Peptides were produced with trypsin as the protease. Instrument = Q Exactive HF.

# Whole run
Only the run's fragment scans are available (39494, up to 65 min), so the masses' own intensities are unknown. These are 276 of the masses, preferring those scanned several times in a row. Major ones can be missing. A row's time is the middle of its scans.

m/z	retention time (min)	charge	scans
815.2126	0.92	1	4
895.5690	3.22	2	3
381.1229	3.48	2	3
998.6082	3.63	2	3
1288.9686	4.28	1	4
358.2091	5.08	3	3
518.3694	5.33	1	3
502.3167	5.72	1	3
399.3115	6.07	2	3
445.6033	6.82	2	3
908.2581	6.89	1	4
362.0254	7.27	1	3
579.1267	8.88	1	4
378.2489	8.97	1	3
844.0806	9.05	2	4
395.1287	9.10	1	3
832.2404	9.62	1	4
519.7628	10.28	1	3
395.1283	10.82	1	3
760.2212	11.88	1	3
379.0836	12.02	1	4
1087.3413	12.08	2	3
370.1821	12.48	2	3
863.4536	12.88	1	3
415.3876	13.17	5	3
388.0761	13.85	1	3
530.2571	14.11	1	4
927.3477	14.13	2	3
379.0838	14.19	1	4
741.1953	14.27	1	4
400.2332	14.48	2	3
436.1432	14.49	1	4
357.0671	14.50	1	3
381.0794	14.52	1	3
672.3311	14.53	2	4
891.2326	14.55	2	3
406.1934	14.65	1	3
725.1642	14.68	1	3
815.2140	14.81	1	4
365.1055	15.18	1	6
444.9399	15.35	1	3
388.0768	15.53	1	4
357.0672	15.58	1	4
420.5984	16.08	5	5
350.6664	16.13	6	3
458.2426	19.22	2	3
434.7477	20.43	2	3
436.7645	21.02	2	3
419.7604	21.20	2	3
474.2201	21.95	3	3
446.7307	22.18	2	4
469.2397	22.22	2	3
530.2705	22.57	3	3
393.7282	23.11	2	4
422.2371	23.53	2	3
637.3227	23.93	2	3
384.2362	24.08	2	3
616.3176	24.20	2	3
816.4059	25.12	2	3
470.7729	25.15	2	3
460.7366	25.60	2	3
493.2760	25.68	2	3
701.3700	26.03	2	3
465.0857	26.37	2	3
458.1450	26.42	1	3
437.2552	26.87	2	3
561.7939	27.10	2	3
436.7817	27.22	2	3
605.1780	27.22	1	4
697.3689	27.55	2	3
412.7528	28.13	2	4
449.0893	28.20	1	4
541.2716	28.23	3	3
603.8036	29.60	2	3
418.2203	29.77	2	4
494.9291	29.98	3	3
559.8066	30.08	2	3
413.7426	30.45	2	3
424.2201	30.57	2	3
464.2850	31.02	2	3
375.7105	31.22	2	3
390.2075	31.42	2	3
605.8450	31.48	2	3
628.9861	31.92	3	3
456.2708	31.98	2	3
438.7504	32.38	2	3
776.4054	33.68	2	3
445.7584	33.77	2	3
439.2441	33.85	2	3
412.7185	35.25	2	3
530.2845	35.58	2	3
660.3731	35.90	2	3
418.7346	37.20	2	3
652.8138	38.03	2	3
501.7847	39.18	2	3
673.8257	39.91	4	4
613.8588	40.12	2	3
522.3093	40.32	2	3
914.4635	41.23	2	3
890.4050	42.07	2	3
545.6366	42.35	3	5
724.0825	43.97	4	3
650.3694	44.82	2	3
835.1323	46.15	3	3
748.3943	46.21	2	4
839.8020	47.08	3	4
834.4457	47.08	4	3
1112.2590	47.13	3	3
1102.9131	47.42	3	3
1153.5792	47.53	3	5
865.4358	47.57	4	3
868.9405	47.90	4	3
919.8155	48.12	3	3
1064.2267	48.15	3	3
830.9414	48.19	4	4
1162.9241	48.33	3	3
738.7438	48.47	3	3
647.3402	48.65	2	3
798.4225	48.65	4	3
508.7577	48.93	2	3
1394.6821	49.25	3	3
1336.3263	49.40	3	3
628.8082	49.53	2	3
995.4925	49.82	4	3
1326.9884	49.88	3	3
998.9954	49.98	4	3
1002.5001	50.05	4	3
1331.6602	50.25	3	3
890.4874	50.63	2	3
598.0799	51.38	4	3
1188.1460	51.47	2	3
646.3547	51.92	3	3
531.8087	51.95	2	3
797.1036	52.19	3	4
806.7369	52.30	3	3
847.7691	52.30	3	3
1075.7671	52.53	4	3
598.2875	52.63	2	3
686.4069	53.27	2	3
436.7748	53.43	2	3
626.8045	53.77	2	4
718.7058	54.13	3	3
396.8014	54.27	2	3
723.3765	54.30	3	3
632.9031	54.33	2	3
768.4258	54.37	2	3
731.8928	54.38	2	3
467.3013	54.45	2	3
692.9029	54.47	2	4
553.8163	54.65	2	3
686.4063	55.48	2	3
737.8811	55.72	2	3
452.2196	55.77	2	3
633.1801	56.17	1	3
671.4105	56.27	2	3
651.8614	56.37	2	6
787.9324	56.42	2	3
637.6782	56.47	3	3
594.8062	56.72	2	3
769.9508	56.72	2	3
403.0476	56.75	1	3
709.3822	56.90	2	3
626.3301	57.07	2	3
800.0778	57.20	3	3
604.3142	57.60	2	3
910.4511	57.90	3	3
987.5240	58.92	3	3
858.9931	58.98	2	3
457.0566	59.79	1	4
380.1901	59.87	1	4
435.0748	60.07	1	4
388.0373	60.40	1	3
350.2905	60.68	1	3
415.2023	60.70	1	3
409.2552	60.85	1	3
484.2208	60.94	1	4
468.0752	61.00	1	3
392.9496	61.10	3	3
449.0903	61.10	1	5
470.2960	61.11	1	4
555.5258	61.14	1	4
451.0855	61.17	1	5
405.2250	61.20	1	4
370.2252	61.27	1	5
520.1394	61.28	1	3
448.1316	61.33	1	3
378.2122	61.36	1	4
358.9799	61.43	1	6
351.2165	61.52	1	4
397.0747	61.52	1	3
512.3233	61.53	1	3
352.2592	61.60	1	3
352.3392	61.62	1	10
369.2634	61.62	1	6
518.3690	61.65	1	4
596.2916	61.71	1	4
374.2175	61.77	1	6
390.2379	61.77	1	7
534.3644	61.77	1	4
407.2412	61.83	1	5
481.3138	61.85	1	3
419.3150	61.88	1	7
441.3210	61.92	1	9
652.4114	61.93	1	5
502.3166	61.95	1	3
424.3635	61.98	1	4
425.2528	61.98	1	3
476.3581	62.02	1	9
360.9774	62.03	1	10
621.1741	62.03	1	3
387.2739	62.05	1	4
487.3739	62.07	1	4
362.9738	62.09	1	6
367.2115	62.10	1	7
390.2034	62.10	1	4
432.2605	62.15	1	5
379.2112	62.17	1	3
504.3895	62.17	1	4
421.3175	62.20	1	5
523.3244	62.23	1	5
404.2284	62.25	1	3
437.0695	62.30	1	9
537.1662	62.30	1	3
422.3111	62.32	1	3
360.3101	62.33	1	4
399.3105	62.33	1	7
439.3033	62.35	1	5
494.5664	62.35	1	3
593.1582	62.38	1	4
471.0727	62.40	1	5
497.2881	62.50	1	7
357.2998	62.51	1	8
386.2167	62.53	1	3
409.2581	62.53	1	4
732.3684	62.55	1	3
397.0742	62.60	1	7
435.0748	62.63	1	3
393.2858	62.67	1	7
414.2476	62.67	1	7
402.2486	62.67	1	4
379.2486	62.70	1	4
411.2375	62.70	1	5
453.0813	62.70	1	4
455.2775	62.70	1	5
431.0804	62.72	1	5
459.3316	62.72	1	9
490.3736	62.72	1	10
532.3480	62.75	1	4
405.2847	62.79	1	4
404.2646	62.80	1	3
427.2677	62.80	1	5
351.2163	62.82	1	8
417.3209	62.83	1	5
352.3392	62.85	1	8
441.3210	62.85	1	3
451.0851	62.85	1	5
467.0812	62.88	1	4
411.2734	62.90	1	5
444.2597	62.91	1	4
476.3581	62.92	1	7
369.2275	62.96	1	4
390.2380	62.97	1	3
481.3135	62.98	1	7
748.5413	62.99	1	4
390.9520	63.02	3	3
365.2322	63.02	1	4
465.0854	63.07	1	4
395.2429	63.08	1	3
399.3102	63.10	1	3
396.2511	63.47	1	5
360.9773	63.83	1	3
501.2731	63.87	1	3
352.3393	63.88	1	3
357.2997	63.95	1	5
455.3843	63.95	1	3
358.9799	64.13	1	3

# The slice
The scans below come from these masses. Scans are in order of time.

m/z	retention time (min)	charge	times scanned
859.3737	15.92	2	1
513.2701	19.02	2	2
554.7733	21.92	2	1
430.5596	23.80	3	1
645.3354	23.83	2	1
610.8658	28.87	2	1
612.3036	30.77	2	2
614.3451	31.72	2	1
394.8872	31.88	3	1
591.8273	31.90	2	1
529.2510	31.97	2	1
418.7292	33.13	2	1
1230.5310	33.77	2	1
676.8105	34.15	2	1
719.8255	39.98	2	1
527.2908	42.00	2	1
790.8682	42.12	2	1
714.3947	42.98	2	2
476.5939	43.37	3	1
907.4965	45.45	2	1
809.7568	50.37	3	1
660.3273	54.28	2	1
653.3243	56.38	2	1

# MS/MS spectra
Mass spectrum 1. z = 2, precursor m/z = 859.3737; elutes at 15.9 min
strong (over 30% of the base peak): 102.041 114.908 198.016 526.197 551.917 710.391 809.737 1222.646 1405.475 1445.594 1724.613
Likeliest peptide: KGSSFC[+71.0371]WNSQESMR
Confidence in the match: toss-up
Identified fragments: {"y11": 1445.594}

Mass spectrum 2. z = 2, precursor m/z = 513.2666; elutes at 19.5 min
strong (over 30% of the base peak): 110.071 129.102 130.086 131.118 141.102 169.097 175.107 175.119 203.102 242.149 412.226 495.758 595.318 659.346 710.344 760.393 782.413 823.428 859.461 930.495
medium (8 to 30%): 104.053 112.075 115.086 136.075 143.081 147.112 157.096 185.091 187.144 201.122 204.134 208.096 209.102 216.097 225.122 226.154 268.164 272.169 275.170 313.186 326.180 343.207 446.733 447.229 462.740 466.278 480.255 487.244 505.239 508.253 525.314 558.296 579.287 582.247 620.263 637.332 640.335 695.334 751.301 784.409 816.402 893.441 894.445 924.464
Likeliest peptide: TTLDEYRK
Confidence in the match: near certain
Identified fragments: {"y1 +K": 147.112, "y3 +YR": 466.278, "y4 +E": 595.318, "y5 +D": 710.344, "y6 +L": 823.428, "y7^2 +T": 462.740, "b2 +TT": 203.102, "y1-18": 129.102, "y1-17": 130.086, "b2-18": 185.091, "a2": 175.107, "immonium Y": 136.075}
Probable second peptide in the scan: LQAADIHAGK, charge 2, m/z 512.28; its peaks: y2 204.134, b2 242.149, y3 275.170, b3 313.186, y4 412.226, y5 525.314, y6 640.335, y8 782.413

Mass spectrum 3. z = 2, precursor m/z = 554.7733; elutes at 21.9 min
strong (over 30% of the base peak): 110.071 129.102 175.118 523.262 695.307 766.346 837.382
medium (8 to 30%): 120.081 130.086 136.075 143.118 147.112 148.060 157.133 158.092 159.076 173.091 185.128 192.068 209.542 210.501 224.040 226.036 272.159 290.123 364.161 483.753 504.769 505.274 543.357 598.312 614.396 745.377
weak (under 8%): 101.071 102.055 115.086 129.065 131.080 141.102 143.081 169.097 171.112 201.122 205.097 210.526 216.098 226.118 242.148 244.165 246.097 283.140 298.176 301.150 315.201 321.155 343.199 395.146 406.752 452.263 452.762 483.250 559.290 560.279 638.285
Likeliest peptide: TGIAAGDGQYR
Confidence in the match: near certain
Identified fragments: {"y1 +R": 175.118, "y4 +GQY": 523.262, "y5 +D": 638.285, "y6 +G": 695.307, "y7 +A": 766.346, "y8 +A": 837.382, "b2 +TG": 159.076, "b3 +I": 272.159, "b4 +A": 343.199, "y1-17": 158.092, "y2-17": 321.155, "a2": 131.080, "a3": 244.165, "a4": 315.201, "int AA-28": 115.086, "int AG": 129.065, "int AA": 143.081, "int GI-28": 143.118, "int IA-28": 157.133, "int GI": 171.112, "int IA": 185.128, "int GIA": 242.148, "immonium Q": 101.071, "immonium Y": 136.075}

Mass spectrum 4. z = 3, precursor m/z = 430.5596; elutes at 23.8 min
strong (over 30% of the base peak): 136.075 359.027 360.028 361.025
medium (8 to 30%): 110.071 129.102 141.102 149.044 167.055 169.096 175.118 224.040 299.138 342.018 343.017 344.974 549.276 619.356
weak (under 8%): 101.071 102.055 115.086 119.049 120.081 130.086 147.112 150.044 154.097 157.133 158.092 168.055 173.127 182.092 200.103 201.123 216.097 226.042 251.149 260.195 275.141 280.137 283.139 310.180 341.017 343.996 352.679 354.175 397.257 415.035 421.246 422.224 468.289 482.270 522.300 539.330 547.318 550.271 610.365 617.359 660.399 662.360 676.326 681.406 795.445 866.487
Likeliest peptide: YYPANAAAAHIK
Confidence in the match: near certain
Identified fragments: {"y1 +K": 147.112, "y2 +I": 260.195, "y3 +H": 397.257, "y4 +A": 468.289, "y5 +A": 539.330, "y6 +A": 610.365, "y7 +A": 681.406, "y8 +N": 795.445, "y9 +A": 866.487, "y10^2 +P": 482.270, "y1-18": 129.102, "y1-17": 130.086, "y5-17": 522.300, "a2": 299.138, "int AAH": 280.137, "int PAN": 283.139, "int PANA": 354.175, "immonium H": 110.071, "immonium Y": 136.075}

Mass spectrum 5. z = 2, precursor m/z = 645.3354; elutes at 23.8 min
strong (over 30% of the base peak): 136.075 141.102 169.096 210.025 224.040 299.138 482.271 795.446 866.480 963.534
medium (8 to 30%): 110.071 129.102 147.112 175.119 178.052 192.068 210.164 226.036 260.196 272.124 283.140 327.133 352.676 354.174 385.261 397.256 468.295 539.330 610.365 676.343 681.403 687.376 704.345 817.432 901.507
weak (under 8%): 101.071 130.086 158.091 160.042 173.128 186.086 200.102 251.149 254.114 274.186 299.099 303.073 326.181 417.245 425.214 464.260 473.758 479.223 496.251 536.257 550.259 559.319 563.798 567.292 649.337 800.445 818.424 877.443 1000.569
Same neutral mass as scan 4, at another charge and at about the same time. The peaks in common include scan 4's y3, y4, y5, y6, y7, y8, y9 and y10^2.
Likeliest peptide: YYPANAAAAHIK
Confidence in the match: near certain
Identified fragments: {"y1 +K": 147.112, "y2 +I": 260.196, "y3 +H": 397.256, "y4 +A": 468.295, "y5 +A": 539.330, "y6 +A": 610.365, "y7 +A": 681.403, "y8 +N": 795.446, "y9 +A": 866.480, "y10 +P": 963.534, "y10^2": 482.271, "y11^2 +Y": 563.798, "b2 +YY": 327.133, "y1-18": 129.102, "y1-17": 130.086, "y10-17^2": 473.758, "a2": 299.138, "int PA-28": 141.102, "int AN-28": 158.091, "int PA": 169.096, "int AN": 186.086, "int HI": 251.149, "int PAN": 283.140, "int PANA": 354.174, "int PANAA": 425.214, "int PANAAA": 496.251, "immonium H": 110.071, "immonium Y": 136.075}

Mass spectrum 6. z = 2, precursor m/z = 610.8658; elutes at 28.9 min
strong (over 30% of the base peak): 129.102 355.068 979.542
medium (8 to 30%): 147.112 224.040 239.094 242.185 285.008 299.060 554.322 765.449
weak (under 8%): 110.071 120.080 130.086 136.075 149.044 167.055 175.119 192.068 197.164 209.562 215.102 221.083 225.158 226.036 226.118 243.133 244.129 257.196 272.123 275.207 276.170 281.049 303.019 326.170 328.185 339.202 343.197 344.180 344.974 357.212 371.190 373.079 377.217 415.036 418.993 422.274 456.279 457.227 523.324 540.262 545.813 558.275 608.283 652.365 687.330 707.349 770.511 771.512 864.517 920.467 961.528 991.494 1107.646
Likeliest peptide: LKDVLETFKK
Confidence in the match: near certain
Identified fragments: {"y1 +K": 147.112, "y2 +K": 275.207, "y3 +F": 422.274, "y4 +T": 523.324, "y5 +E": 652.365, "y6 +L": 765.449, "y7 +V": 864.517, "y8 +D": 979.542, "y9 +K": 1107.646, "y9^2": 554.322, "b2 +LK": 242.185, "b3 +D": 357.212, "b4 +V": 456.279, "y1-18": 129.102, "y1-17": 130.086, "y2-18": 257.196, "y8-18": 961.528, "y9-17^2": 545.813, "b2-17": 225.158, "b3-18": 339.202, "int LET-18": 326.170, "int DVL": 328.185, "int KDV": 343.197, "int LET": 344.180, "int TFK": 377.217, "int DVLE": 457.227, "immonium F": 120.080}

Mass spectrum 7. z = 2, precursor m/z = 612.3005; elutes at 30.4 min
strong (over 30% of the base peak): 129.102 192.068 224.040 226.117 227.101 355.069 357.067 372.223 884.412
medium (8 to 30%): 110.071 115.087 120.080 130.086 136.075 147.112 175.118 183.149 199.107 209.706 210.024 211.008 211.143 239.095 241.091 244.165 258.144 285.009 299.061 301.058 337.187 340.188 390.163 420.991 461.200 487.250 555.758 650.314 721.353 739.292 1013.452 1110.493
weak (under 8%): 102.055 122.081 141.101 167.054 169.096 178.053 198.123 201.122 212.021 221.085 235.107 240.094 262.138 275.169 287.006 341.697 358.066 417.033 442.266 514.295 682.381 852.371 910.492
Likeliest peptide: LPEYAYDPQK
Confidence in the match: near certain
Identified fragments: {"y1 +K": 147.112, "y2 +Q": 275.169, "y3 +P": 372.223, "y4 +D": 487.250, "y5 +Y": 650.314, "y6 +A": 721.353, "y7 +Y": 884.412, "y8 +E": 1013.452, "y9 +P": 1110.493, "y9^2": 555.758, "b2 +LP": 211.143, "b3 +E": 340.188, "b7": 852.371, "y1-18": 129.102, "y1-17": 130.086, "y2-17": 258.144, "a2": 183.149, "int PEY": 390.163, "int PEYA": 461.200, "int PEYAYD": 739.292, "immonium E": 102.055, "immonium Y": 136.075}

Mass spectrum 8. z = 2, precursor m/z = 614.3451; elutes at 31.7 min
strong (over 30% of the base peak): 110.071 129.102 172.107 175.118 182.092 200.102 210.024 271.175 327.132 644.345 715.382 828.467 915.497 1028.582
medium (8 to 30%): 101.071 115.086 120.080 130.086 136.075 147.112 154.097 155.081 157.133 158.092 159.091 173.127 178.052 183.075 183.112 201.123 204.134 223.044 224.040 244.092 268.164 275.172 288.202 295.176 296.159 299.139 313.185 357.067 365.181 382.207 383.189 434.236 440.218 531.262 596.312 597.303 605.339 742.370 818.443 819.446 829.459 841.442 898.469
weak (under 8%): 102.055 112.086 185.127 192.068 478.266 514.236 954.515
Likeliest peptide: QAISLAINNQR
Confidence in the match: near certain
Identified fragments: {"y1 +R": 175.118, "y4 +NNQ": 531.262, "y5 +I": 644.345, "y6 +A": 715.382, "y7 +L": 828.467, "y8 +S": 915.497, "y9 +I": 1028.582, "b2 +QA": 200.102, "b3 +I": 313.185, "y1-17": 158.092, "y4-17": 514.236, "y8-17": 898.469, "b2-18": 182.092, "b2-17": 183.075, "b3-18": 295.176, "b3-17": 296.159, "b4-18": 382.207, "b4-17": 383.189, "a1": 101.071, "a2": 172.107, "precursor-18^2": 605.339, "int AI-28": 157.133, "int IS-28": 173.127, "int IS-18": 183.112, "int AI": 185.127, "int IS": 201.123, "immonium R-17": 112.086}

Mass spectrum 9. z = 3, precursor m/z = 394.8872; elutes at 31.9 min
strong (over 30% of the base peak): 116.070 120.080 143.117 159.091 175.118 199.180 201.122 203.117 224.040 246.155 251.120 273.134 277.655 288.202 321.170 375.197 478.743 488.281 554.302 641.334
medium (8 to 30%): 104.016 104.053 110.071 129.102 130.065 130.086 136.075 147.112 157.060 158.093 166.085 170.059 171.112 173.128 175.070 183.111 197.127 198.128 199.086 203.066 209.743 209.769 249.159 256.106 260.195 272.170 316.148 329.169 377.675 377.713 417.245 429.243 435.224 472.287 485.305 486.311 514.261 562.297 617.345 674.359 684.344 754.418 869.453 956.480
Likeliest peptide: LISDISHELR
Confidence in the match: near certain
Identified fragments: {"y1 +R": 175.118, "y2 +L": 288.202, "y3 +E": 417.245, "y4 +H": 554.302, "y4^2": 277.655, "y5 +S": 641.334, "y5^2": 321.170, "y6 +I": 754.418, "y6^2": 377.713, "y7 +D": 869.453, "y7^2": 435.224, "y8 +S": 956.480, "y8^2": 478.743, "y1-17": 158.093, "a2": 199.180, "int ISD": 316.148, "immonium H": 110.071}

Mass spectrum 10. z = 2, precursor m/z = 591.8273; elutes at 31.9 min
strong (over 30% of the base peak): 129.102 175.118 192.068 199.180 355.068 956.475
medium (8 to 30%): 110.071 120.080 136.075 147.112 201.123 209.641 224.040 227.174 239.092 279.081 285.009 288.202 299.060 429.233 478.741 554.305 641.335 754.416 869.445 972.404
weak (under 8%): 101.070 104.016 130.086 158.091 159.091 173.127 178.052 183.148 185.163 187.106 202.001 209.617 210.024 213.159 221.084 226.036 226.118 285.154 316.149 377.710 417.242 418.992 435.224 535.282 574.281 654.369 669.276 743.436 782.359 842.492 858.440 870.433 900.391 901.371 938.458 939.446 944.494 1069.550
The same neutral mass as scan 9, at another charge and at about the same time. Shared peaks include scan 9's y4, y5, y6, y6^2, y7, y7^2, y8 and y8^2.
Likeliest peptide: LISDISHELR
Confidence in the match: near certain
Identified fragments: {"y1 +R": 175.118, "y2 +L": 288.202, "y3 +E": 417.242, "y4 +H": 554.305, "y5 +S": 641.335, "y6 +I": 754.416, "y6^2": 377.710, "y7 +D": 869.445, "y7^2": 435.224, "y8 +S": 956.475, "y8^2": 478.741, "y9 +I": 1069.550, "y9^2": 535.282, "b2 +LI": 227.174, "b4 +SD": 429.233, "y1-17": 158.091, "y8-18": 938.458, "y8-17": 939.446, "a2": 199.180, "int IS-28": 173.127, "int IS": 201.123, "int ISD": 316.149, "immonium H": 110.071}

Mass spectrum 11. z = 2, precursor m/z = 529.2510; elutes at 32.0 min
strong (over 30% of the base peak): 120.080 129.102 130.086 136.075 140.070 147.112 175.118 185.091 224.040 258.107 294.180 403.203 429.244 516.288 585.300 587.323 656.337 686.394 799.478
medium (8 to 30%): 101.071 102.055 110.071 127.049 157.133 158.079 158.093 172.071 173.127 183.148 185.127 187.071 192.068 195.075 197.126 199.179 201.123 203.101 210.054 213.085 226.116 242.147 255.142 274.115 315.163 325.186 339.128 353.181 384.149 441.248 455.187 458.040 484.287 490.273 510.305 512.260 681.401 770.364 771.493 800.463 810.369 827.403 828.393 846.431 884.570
Likeliest peptide: ETGNAGSFFK
Confidence in the match: very likely
Identified fragments: {"y1 +K": 147.112, "y2 +F": 294.180, "y3 +F": 441.248, "y5 +GS": 585.300, "y6 +A": 656.337, "y8 +GN": 827.403, "y1-18": 129.102, "y1-17": 130.086, "y8-17": 810.369, "b2-18": 213.085, "b4-18": 384.149, "b5-18": 455.187, "a1": 102.055, "a2": 203.101, "immonium F": 120.080}

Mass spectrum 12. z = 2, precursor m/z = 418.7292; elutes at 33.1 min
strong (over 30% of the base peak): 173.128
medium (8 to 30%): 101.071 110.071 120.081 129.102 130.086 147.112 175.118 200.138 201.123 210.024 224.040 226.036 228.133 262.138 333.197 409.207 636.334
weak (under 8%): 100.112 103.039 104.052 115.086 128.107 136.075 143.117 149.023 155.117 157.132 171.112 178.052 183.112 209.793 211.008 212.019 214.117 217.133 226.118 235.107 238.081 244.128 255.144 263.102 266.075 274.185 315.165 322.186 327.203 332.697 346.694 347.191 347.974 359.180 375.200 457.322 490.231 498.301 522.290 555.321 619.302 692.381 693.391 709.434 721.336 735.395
Likeliest peptide: TVNIFDK
Confidence in the match: near certain
Identified fragments: {"y1 +K": 147.112, "y2 +D": 262.138, "y3 +F": 409.207, "y4 +I": 522.290, "y5 +N": 636.334, "y6 +V": 735.395, "b2 +TV": 201.123, "b3 +N": 315.165, "y1-18": 129.102, "y1-17": 130.086, "y2-18": 244.128, "y5-17": 619.302, "b2-18": 183.112, "a2": 173.128, "int NI-28": 200.138, "int VN": 214.117, "int NI": 228.133, "int FD-28": 235.107, "int FD": 263.102, "int VNI": 327.203, "int NIF": 375.200, "int NIFD": 490.231, "immonium F": 120.081}

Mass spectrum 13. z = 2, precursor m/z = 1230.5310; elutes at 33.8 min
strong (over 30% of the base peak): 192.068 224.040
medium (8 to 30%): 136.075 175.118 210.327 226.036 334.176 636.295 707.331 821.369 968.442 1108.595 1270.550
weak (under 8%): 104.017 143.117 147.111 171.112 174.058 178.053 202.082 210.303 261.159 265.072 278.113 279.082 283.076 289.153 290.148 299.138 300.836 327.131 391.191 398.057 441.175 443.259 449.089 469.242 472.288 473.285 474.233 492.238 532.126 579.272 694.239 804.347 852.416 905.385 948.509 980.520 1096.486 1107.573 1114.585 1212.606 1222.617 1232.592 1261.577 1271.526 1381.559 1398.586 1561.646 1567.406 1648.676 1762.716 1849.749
Likeliest peptide: AVYYNSNSYQC[+71.0371]QFNAGSTTDR
Confidence in the match: very likely
Identified fragments: {"y1 +R": 175.118, "y2 +D": 290.148, "y3 +T": 391.191, "y4 +T": 492.238, "y5 +S": 579.272, "y6 +G": 636.295, "y7 +A": 707.331, "y8 +N": 821.369, "y9 +F": 968.442, "y10 +Q": 1096.486, "y11 +C[+71.0371]": 1270.550, "y12 +Q": 1398.586, "y13 +Y": 1561.646, "y14 +S": 1648.676, "y15 +N": 1762.716, "y16 +S": 1849.749, "b2 +AV": 171.112, "b3 +Y": 334.176, "y4-18": 474.233, "y8-17": 804.347, "y12-17": 1381.559, "a2": 143.117, "int YYN": 441.175, "immonium Y": 136.075}

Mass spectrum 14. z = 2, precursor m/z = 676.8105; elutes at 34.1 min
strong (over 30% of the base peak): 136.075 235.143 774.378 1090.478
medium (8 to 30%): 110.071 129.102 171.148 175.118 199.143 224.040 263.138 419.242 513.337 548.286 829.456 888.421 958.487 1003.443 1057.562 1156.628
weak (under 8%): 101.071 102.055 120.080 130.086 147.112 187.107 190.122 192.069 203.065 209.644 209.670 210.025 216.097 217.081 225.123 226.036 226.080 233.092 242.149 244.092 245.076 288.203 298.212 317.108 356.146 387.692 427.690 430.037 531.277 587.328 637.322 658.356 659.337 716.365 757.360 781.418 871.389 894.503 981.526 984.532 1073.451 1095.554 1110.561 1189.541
Likeliest peptide: YVSDNPEEMIR
Confidence in the match: near certain
Identified fragments: {"y1 +R": 175.118, "y2 +I": 288.203, "y3 +M": 419.242, "y4 +E": 548.286, "y6 +PE": 774.378, "y6^2": 387.692, "y7 +N": 888.421, "y8 +D": 1003.443, "y9 +S": 1090.478, "y10 +V": 1189.541, "b2 +YV": 263.138, "y6-17": 757.360, "y7-17": 871.389, "y9-17": 1073.451, "a2": 235.143, "int VS": 187.107, "int SD": 203.065, "int SDN": 317.108, "int PEE": 356.146, "immonium E": 102.055, "immonium Y": 136.075}

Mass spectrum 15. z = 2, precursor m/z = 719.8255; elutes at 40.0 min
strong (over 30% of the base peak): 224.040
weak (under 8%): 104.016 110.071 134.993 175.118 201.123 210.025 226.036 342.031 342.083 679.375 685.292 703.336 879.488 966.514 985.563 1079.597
Likeliest peptide: unassigned

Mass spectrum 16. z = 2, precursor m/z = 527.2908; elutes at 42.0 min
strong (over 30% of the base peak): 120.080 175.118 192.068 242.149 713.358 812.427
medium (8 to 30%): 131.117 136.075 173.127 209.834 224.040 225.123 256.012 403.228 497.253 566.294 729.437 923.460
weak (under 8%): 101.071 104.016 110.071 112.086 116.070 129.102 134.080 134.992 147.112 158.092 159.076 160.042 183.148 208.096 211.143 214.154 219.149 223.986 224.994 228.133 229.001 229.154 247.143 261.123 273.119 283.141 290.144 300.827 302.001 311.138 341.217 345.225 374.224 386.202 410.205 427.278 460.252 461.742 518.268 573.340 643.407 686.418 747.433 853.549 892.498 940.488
Likeliest peptide: LQVFYIDR
Confidence in the match: near certain
Identified fragments: {"y1 +R": 175.118, "y2 +D": 290.144, "y3 +I": 403.228, "y4 +Y": 566.294, "y5 +F": 713.358, "y6 +V": 812.427, "y7 +Q": 940.488, "b2 +LQ": 242.149, "b3 +V": 341.217, "y1-17": 158.092, "y2-17": 273.119, "y3-17": 386.202, "y7-17": 923.460, "y7-18^2": 461.742, "b2-17": 225.123, "a2": 214.154, "int VF-28": 219.149, "int QV": 228.133, "int VF": 247.143, "int FY-28": 283.141, "int FY": 311.138, "int VFY": 410.205, "immonium Q": 101.071, "immonium R-17": 112.086, "immonium F": 120.080, "immonium Y": 136.075}

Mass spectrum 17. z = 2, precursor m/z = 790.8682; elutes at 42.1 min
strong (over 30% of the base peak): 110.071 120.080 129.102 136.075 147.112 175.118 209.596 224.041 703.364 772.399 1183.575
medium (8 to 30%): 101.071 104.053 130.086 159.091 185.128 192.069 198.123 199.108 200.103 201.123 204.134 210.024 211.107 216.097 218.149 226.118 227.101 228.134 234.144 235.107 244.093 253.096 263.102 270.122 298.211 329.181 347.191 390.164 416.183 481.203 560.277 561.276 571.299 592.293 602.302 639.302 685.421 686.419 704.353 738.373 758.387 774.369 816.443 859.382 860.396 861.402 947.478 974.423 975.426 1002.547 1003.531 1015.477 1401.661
Likeliest peptide: FDNEQMIDQLEAK
Confidence in the match: near certain
Identified fragments: {"y1 +K": 147.112, "y2 +A": 218.149, "y3 +E": 347.191, "y6 +DQL": 703.364, "y7 +I": 816.443, "y8 +M": 947.478, "b2 +FD": 263.102, "y1-18": 129.102, "y1-17": 130.086, "y2-17": 201.123, "y3-18": 329.181, "a2": 235.107, "immonium Q": 101.071, "immonium M": 104.053, "immonium F": 120.080}

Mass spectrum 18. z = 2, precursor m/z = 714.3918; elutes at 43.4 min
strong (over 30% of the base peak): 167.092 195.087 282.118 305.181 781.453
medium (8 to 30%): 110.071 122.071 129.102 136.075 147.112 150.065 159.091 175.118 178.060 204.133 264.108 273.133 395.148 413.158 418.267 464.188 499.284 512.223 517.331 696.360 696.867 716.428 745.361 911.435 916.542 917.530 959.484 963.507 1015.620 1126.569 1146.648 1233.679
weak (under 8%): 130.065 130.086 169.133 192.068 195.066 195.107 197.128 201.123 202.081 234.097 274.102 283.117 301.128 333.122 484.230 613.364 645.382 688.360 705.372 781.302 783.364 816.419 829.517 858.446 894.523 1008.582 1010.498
Likeliest peptide: GHSMVSLAQVLTGK
Confidence in the match: very likely
Identified fragments: {"y1 +K": 147.112, "y2 +G": 204.133, "y3 +T": 305.181, "y4 +L": 418.267, "y5 +V": 517.331, "y7 +AQ": 716.428, "y8 +L": 829.517, "y9 +S": 916.542, "y11 +MV": 1146.648, "y12 +S": 1233.679, "b2 +GH": 195.087, "b3 +S": 282.118, "b4 +M": 413.158, "b5 +V": 512.223, "b9": 911.435, "b10 +V": 1010.498, "y1-18": 129.102, "y1-17": 130.086, "b3-18": 264.108, "b4-18": 395.148, "a2": 167.092, "a5": 484.230, "precursor-18^2": 705.372, "int SL": 201.123, "immonium H": 110.071}

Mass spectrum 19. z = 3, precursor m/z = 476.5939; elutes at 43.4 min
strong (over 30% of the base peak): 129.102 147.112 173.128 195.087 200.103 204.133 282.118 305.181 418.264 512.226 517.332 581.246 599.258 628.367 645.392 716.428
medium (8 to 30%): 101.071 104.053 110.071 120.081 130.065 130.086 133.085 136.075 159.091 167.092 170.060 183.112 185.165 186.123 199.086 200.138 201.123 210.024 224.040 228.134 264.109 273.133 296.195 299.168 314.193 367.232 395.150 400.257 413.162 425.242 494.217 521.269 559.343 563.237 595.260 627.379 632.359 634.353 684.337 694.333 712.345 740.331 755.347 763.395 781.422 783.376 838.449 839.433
Same neutral mass as scan 18, in a different charge state and at about the same time. Shared peaks include that scan's b4, b5, y1, y2, y3, y4, y5 and y7.
Likeliest peptide: GHSMVSLAQVLTGK
Confidence in the match: near certain
Identified fragments: {"y1 +K": 147.112, "y2 +G": 204.133, "y3 +T": 305.181, "y4 +L": 418.264, "y5 +V": 517.332, "y6 +Q": 645.392, "y7 +A": 716.428, "b2 +GH": 195.087, "b3 +S": 282.118, "b4 +M": 413.162, "b5 +V": 512.226, "b6 +S": 599.258, "b7 +L": 712.345, "b8 +A": 783.376, "y1-18": 129.102, "y1-17": 130.086, "y2-18": 186.123, "y4-18": 400.257, "y4-17^2": 201.123, "y6-18": 627.379, "y6-17": 628.367, "y6-18^2": 314.193, "b3-18": 264.109, "b4-18": 395.150, "b5-18": 494.217, "b6-18": 581.246, "b7-18": 694.333, "a2": 167.092, "int AQ": 200.103, "int QV-28": 200.138, "int QV": 228.134, "int AQV": 299.168, "immonium Q": 101.071, "immonium M": 104.053, "immonium H": 110.071}

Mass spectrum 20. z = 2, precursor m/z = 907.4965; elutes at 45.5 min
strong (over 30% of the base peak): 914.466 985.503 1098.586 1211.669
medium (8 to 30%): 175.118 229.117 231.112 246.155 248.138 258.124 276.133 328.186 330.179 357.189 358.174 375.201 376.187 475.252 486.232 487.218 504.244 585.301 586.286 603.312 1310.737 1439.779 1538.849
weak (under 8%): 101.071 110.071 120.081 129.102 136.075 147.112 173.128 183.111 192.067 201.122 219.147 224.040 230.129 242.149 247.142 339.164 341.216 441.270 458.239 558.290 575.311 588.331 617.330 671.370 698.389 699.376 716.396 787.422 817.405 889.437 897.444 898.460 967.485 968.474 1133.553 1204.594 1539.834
Likeliest peptide: QFVEVIIAPNVTQEAR
Confidence in the match: near certain
Identified fragments: {"y1 +R": 175.118, "y2 +A": 246.155, "y8": 914.466, "y9 +A": 985.503, "y10 +I": 1098.586, "y11 +I": 1211.669, "y12 +V": 1310.737, "y14 +VE": 1538.849, "b2 +QF": 276.133, "b3 +V": 375.201, "b4 +E": 504.244, "b5 +V": 603.312, "b6 +I": 716.396, "b13": 1439.779, "y8-17": 897.444, "y9-18": 967.485, "y9-17": 968.474, "b2-18": 258.124, "b3-18": 357.189, "b3-17": 358.174, "b4-18": 486.232, "b4-17": 487.218, "b5-18": 585.301, "b5-17": 586.286, "b6-18": 698.389, "a1": 101.071, "a2": 248.138, "int VT-28": 173.128, "int VT-18": 183.111, "int VT": 201.122, "int FV-28": 219.147, "int VE": 229.117, "int FV": 247.142, "int VEV": 328.186, "int FVE": 376.187, "int VEVI": 441.270, "int FVEV": 475.252, "immonium F": 120.081}

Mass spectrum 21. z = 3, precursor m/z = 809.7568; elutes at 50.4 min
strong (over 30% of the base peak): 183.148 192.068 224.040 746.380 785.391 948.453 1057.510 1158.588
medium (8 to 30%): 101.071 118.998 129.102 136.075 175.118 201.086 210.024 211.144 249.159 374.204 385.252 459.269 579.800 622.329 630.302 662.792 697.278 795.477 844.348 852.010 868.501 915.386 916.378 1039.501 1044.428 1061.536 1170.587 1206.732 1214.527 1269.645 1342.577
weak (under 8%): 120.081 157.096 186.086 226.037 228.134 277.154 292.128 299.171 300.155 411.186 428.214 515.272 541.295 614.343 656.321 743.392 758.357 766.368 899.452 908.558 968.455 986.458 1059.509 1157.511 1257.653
Likeliest peptide: AEVQLDKDSAIVPLYYYVNAR
Confidence in the match: near certain
Identified fragments: {"y1 +R": 175.118, "y4 +VNA": 459.269, "y5 +Y": 622.329, "y6 +Y": 785.391, "y7 +Y": 948.453, "y8 +L": 1061.536, "y9 +P": 1158.588, "y9^2": 579.800, "y10 +V": 1257.653, "b2 +AE": 201.086, "b3 +V": 300.155, "b4 +Q": 428.214, "b5 +L": 541.295, "b6 +D": 656.321, "b8 +KD": 899.452, "b10 +SA": 1057.510, "b11 +I": 1170.587, "b4-17": 411.186, "b9-18": 968.455, "b10-18": 1039.501, "int PL-28": 183.148, "int NA": 186.086, "int PL": 211.144, "int VQ": 228.134, "int LY-28": 249.159, "int LY": 277.154, "int PLY": 374.204, "immonium Q": 101.071, "immonium Y": 136.075}

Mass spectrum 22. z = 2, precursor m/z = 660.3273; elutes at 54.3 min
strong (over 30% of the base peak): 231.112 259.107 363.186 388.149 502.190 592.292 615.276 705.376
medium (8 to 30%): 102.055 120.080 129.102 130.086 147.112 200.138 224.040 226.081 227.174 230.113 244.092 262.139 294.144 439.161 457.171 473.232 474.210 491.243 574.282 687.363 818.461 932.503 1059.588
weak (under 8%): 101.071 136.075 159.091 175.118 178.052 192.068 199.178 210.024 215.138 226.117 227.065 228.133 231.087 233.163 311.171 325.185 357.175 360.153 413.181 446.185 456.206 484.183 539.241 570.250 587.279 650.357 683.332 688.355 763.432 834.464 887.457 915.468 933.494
Likeliest peptide: (pyro)-QFENLLTQTDK
Confidence in the match: near certain
Identified fragments: {"y1 +K": 147.112, "y2 +D": 262.139, "y3 +T": 363.186, "y4 +Q": 491.243, "y5 +T": 592.292, "y6 +L": 705.376, "y7 +L": 818.461, "y8 +N": 932.503, "b2 +(pyro)-QF": 259.107, "b3 +E": 388.149, "b4 +N": 502.190, "b5 +L": 615.276, "y1-18": 129.102, "y1-17": 130.086, "y4-18": 473.232, "y5-18": 574.282, "y6-18": 687.363, "y6-17": 688.355, "y8-17": 915.468, "b4-18": 484.183, "a2": 231.112, "a3": 360.153, "a5": 587.279, "int LL-28": 199.178, "int NL-28": 200.138, "int LT": 215.138, "int EN-18": 226.081, "int LL": 227.174, "int NL": 228.133, "int TQ": 230.113, "int EN": 244.092, "int ENL": 357.175, "int TQTD": 446.185, "immonium Q": 101.071, "immonium E": 102.055, "immonium F": 120.080}

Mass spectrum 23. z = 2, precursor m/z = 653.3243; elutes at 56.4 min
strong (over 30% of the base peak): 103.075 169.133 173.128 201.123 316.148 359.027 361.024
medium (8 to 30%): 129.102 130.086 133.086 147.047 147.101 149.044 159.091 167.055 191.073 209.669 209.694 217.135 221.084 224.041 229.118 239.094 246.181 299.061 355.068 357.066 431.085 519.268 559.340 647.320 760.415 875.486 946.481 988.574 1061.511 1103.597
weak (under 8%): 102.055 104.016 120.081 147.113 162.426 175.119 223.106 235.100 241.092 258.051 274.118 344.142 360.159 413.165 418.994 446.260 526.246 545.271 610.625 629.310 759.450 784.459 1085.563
Likeliest peptide: LMDWLQTWGR
Confidence in the match: very likely
Identified fragments: {"y1 +R": 175.119, "y4 +TWG": 519.268, "y5 +Q": 647.320, "y6 +L": 760.415, "y7 +W": 946.481, "y8 +D": 1061.511, "b3 +LMD": 360.159, "y5-18": 629.310, "a2": 217.135, "immonium W": 159.091}

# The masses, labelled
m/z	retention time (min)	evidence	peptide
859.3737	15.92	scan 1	KGSSFC[+71.0371]WNSQESMR (only a guess)
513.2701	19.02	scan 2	TTLDEYRK
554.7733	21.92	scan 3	TGIAAGDGQYR
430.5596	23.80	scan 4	YYPANAAAAHIK
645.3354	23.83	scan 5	YYPANAAAAHIK
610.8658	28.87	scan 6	LKDVLETFKK
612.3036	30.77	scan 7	LPEYAYDPQK
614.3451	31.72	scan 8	QAISLAINNQR
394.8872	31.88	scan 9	LISDISHELR
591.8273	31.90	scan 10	LISDISHELR
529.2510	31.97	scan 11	ETGNAGSFFK
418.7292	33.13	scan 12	TVNIFDK
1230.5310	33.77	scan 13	AVYYNSNSYQC[+71.0371]QFNAGSTTDR
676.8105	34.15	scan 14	YVSDNPEEMIR
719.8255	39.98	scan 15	not assigned
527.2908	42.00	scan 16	LQVFYIDR
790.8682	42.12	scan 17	FDNEQMIDQLEAK
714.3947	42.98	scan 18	GHSMVSLAQVLTGK
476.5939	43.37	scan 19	GHSMVSLAQVLTGK
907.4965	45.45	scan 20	QFVEVIIAPNVTQEAR
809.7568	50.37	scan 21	AEVQLDKDSAIVPLYYYVNAR
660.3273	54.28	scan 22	(pyro)-QFENLLTQTDK
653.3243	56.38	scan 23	LMDWLQTWGR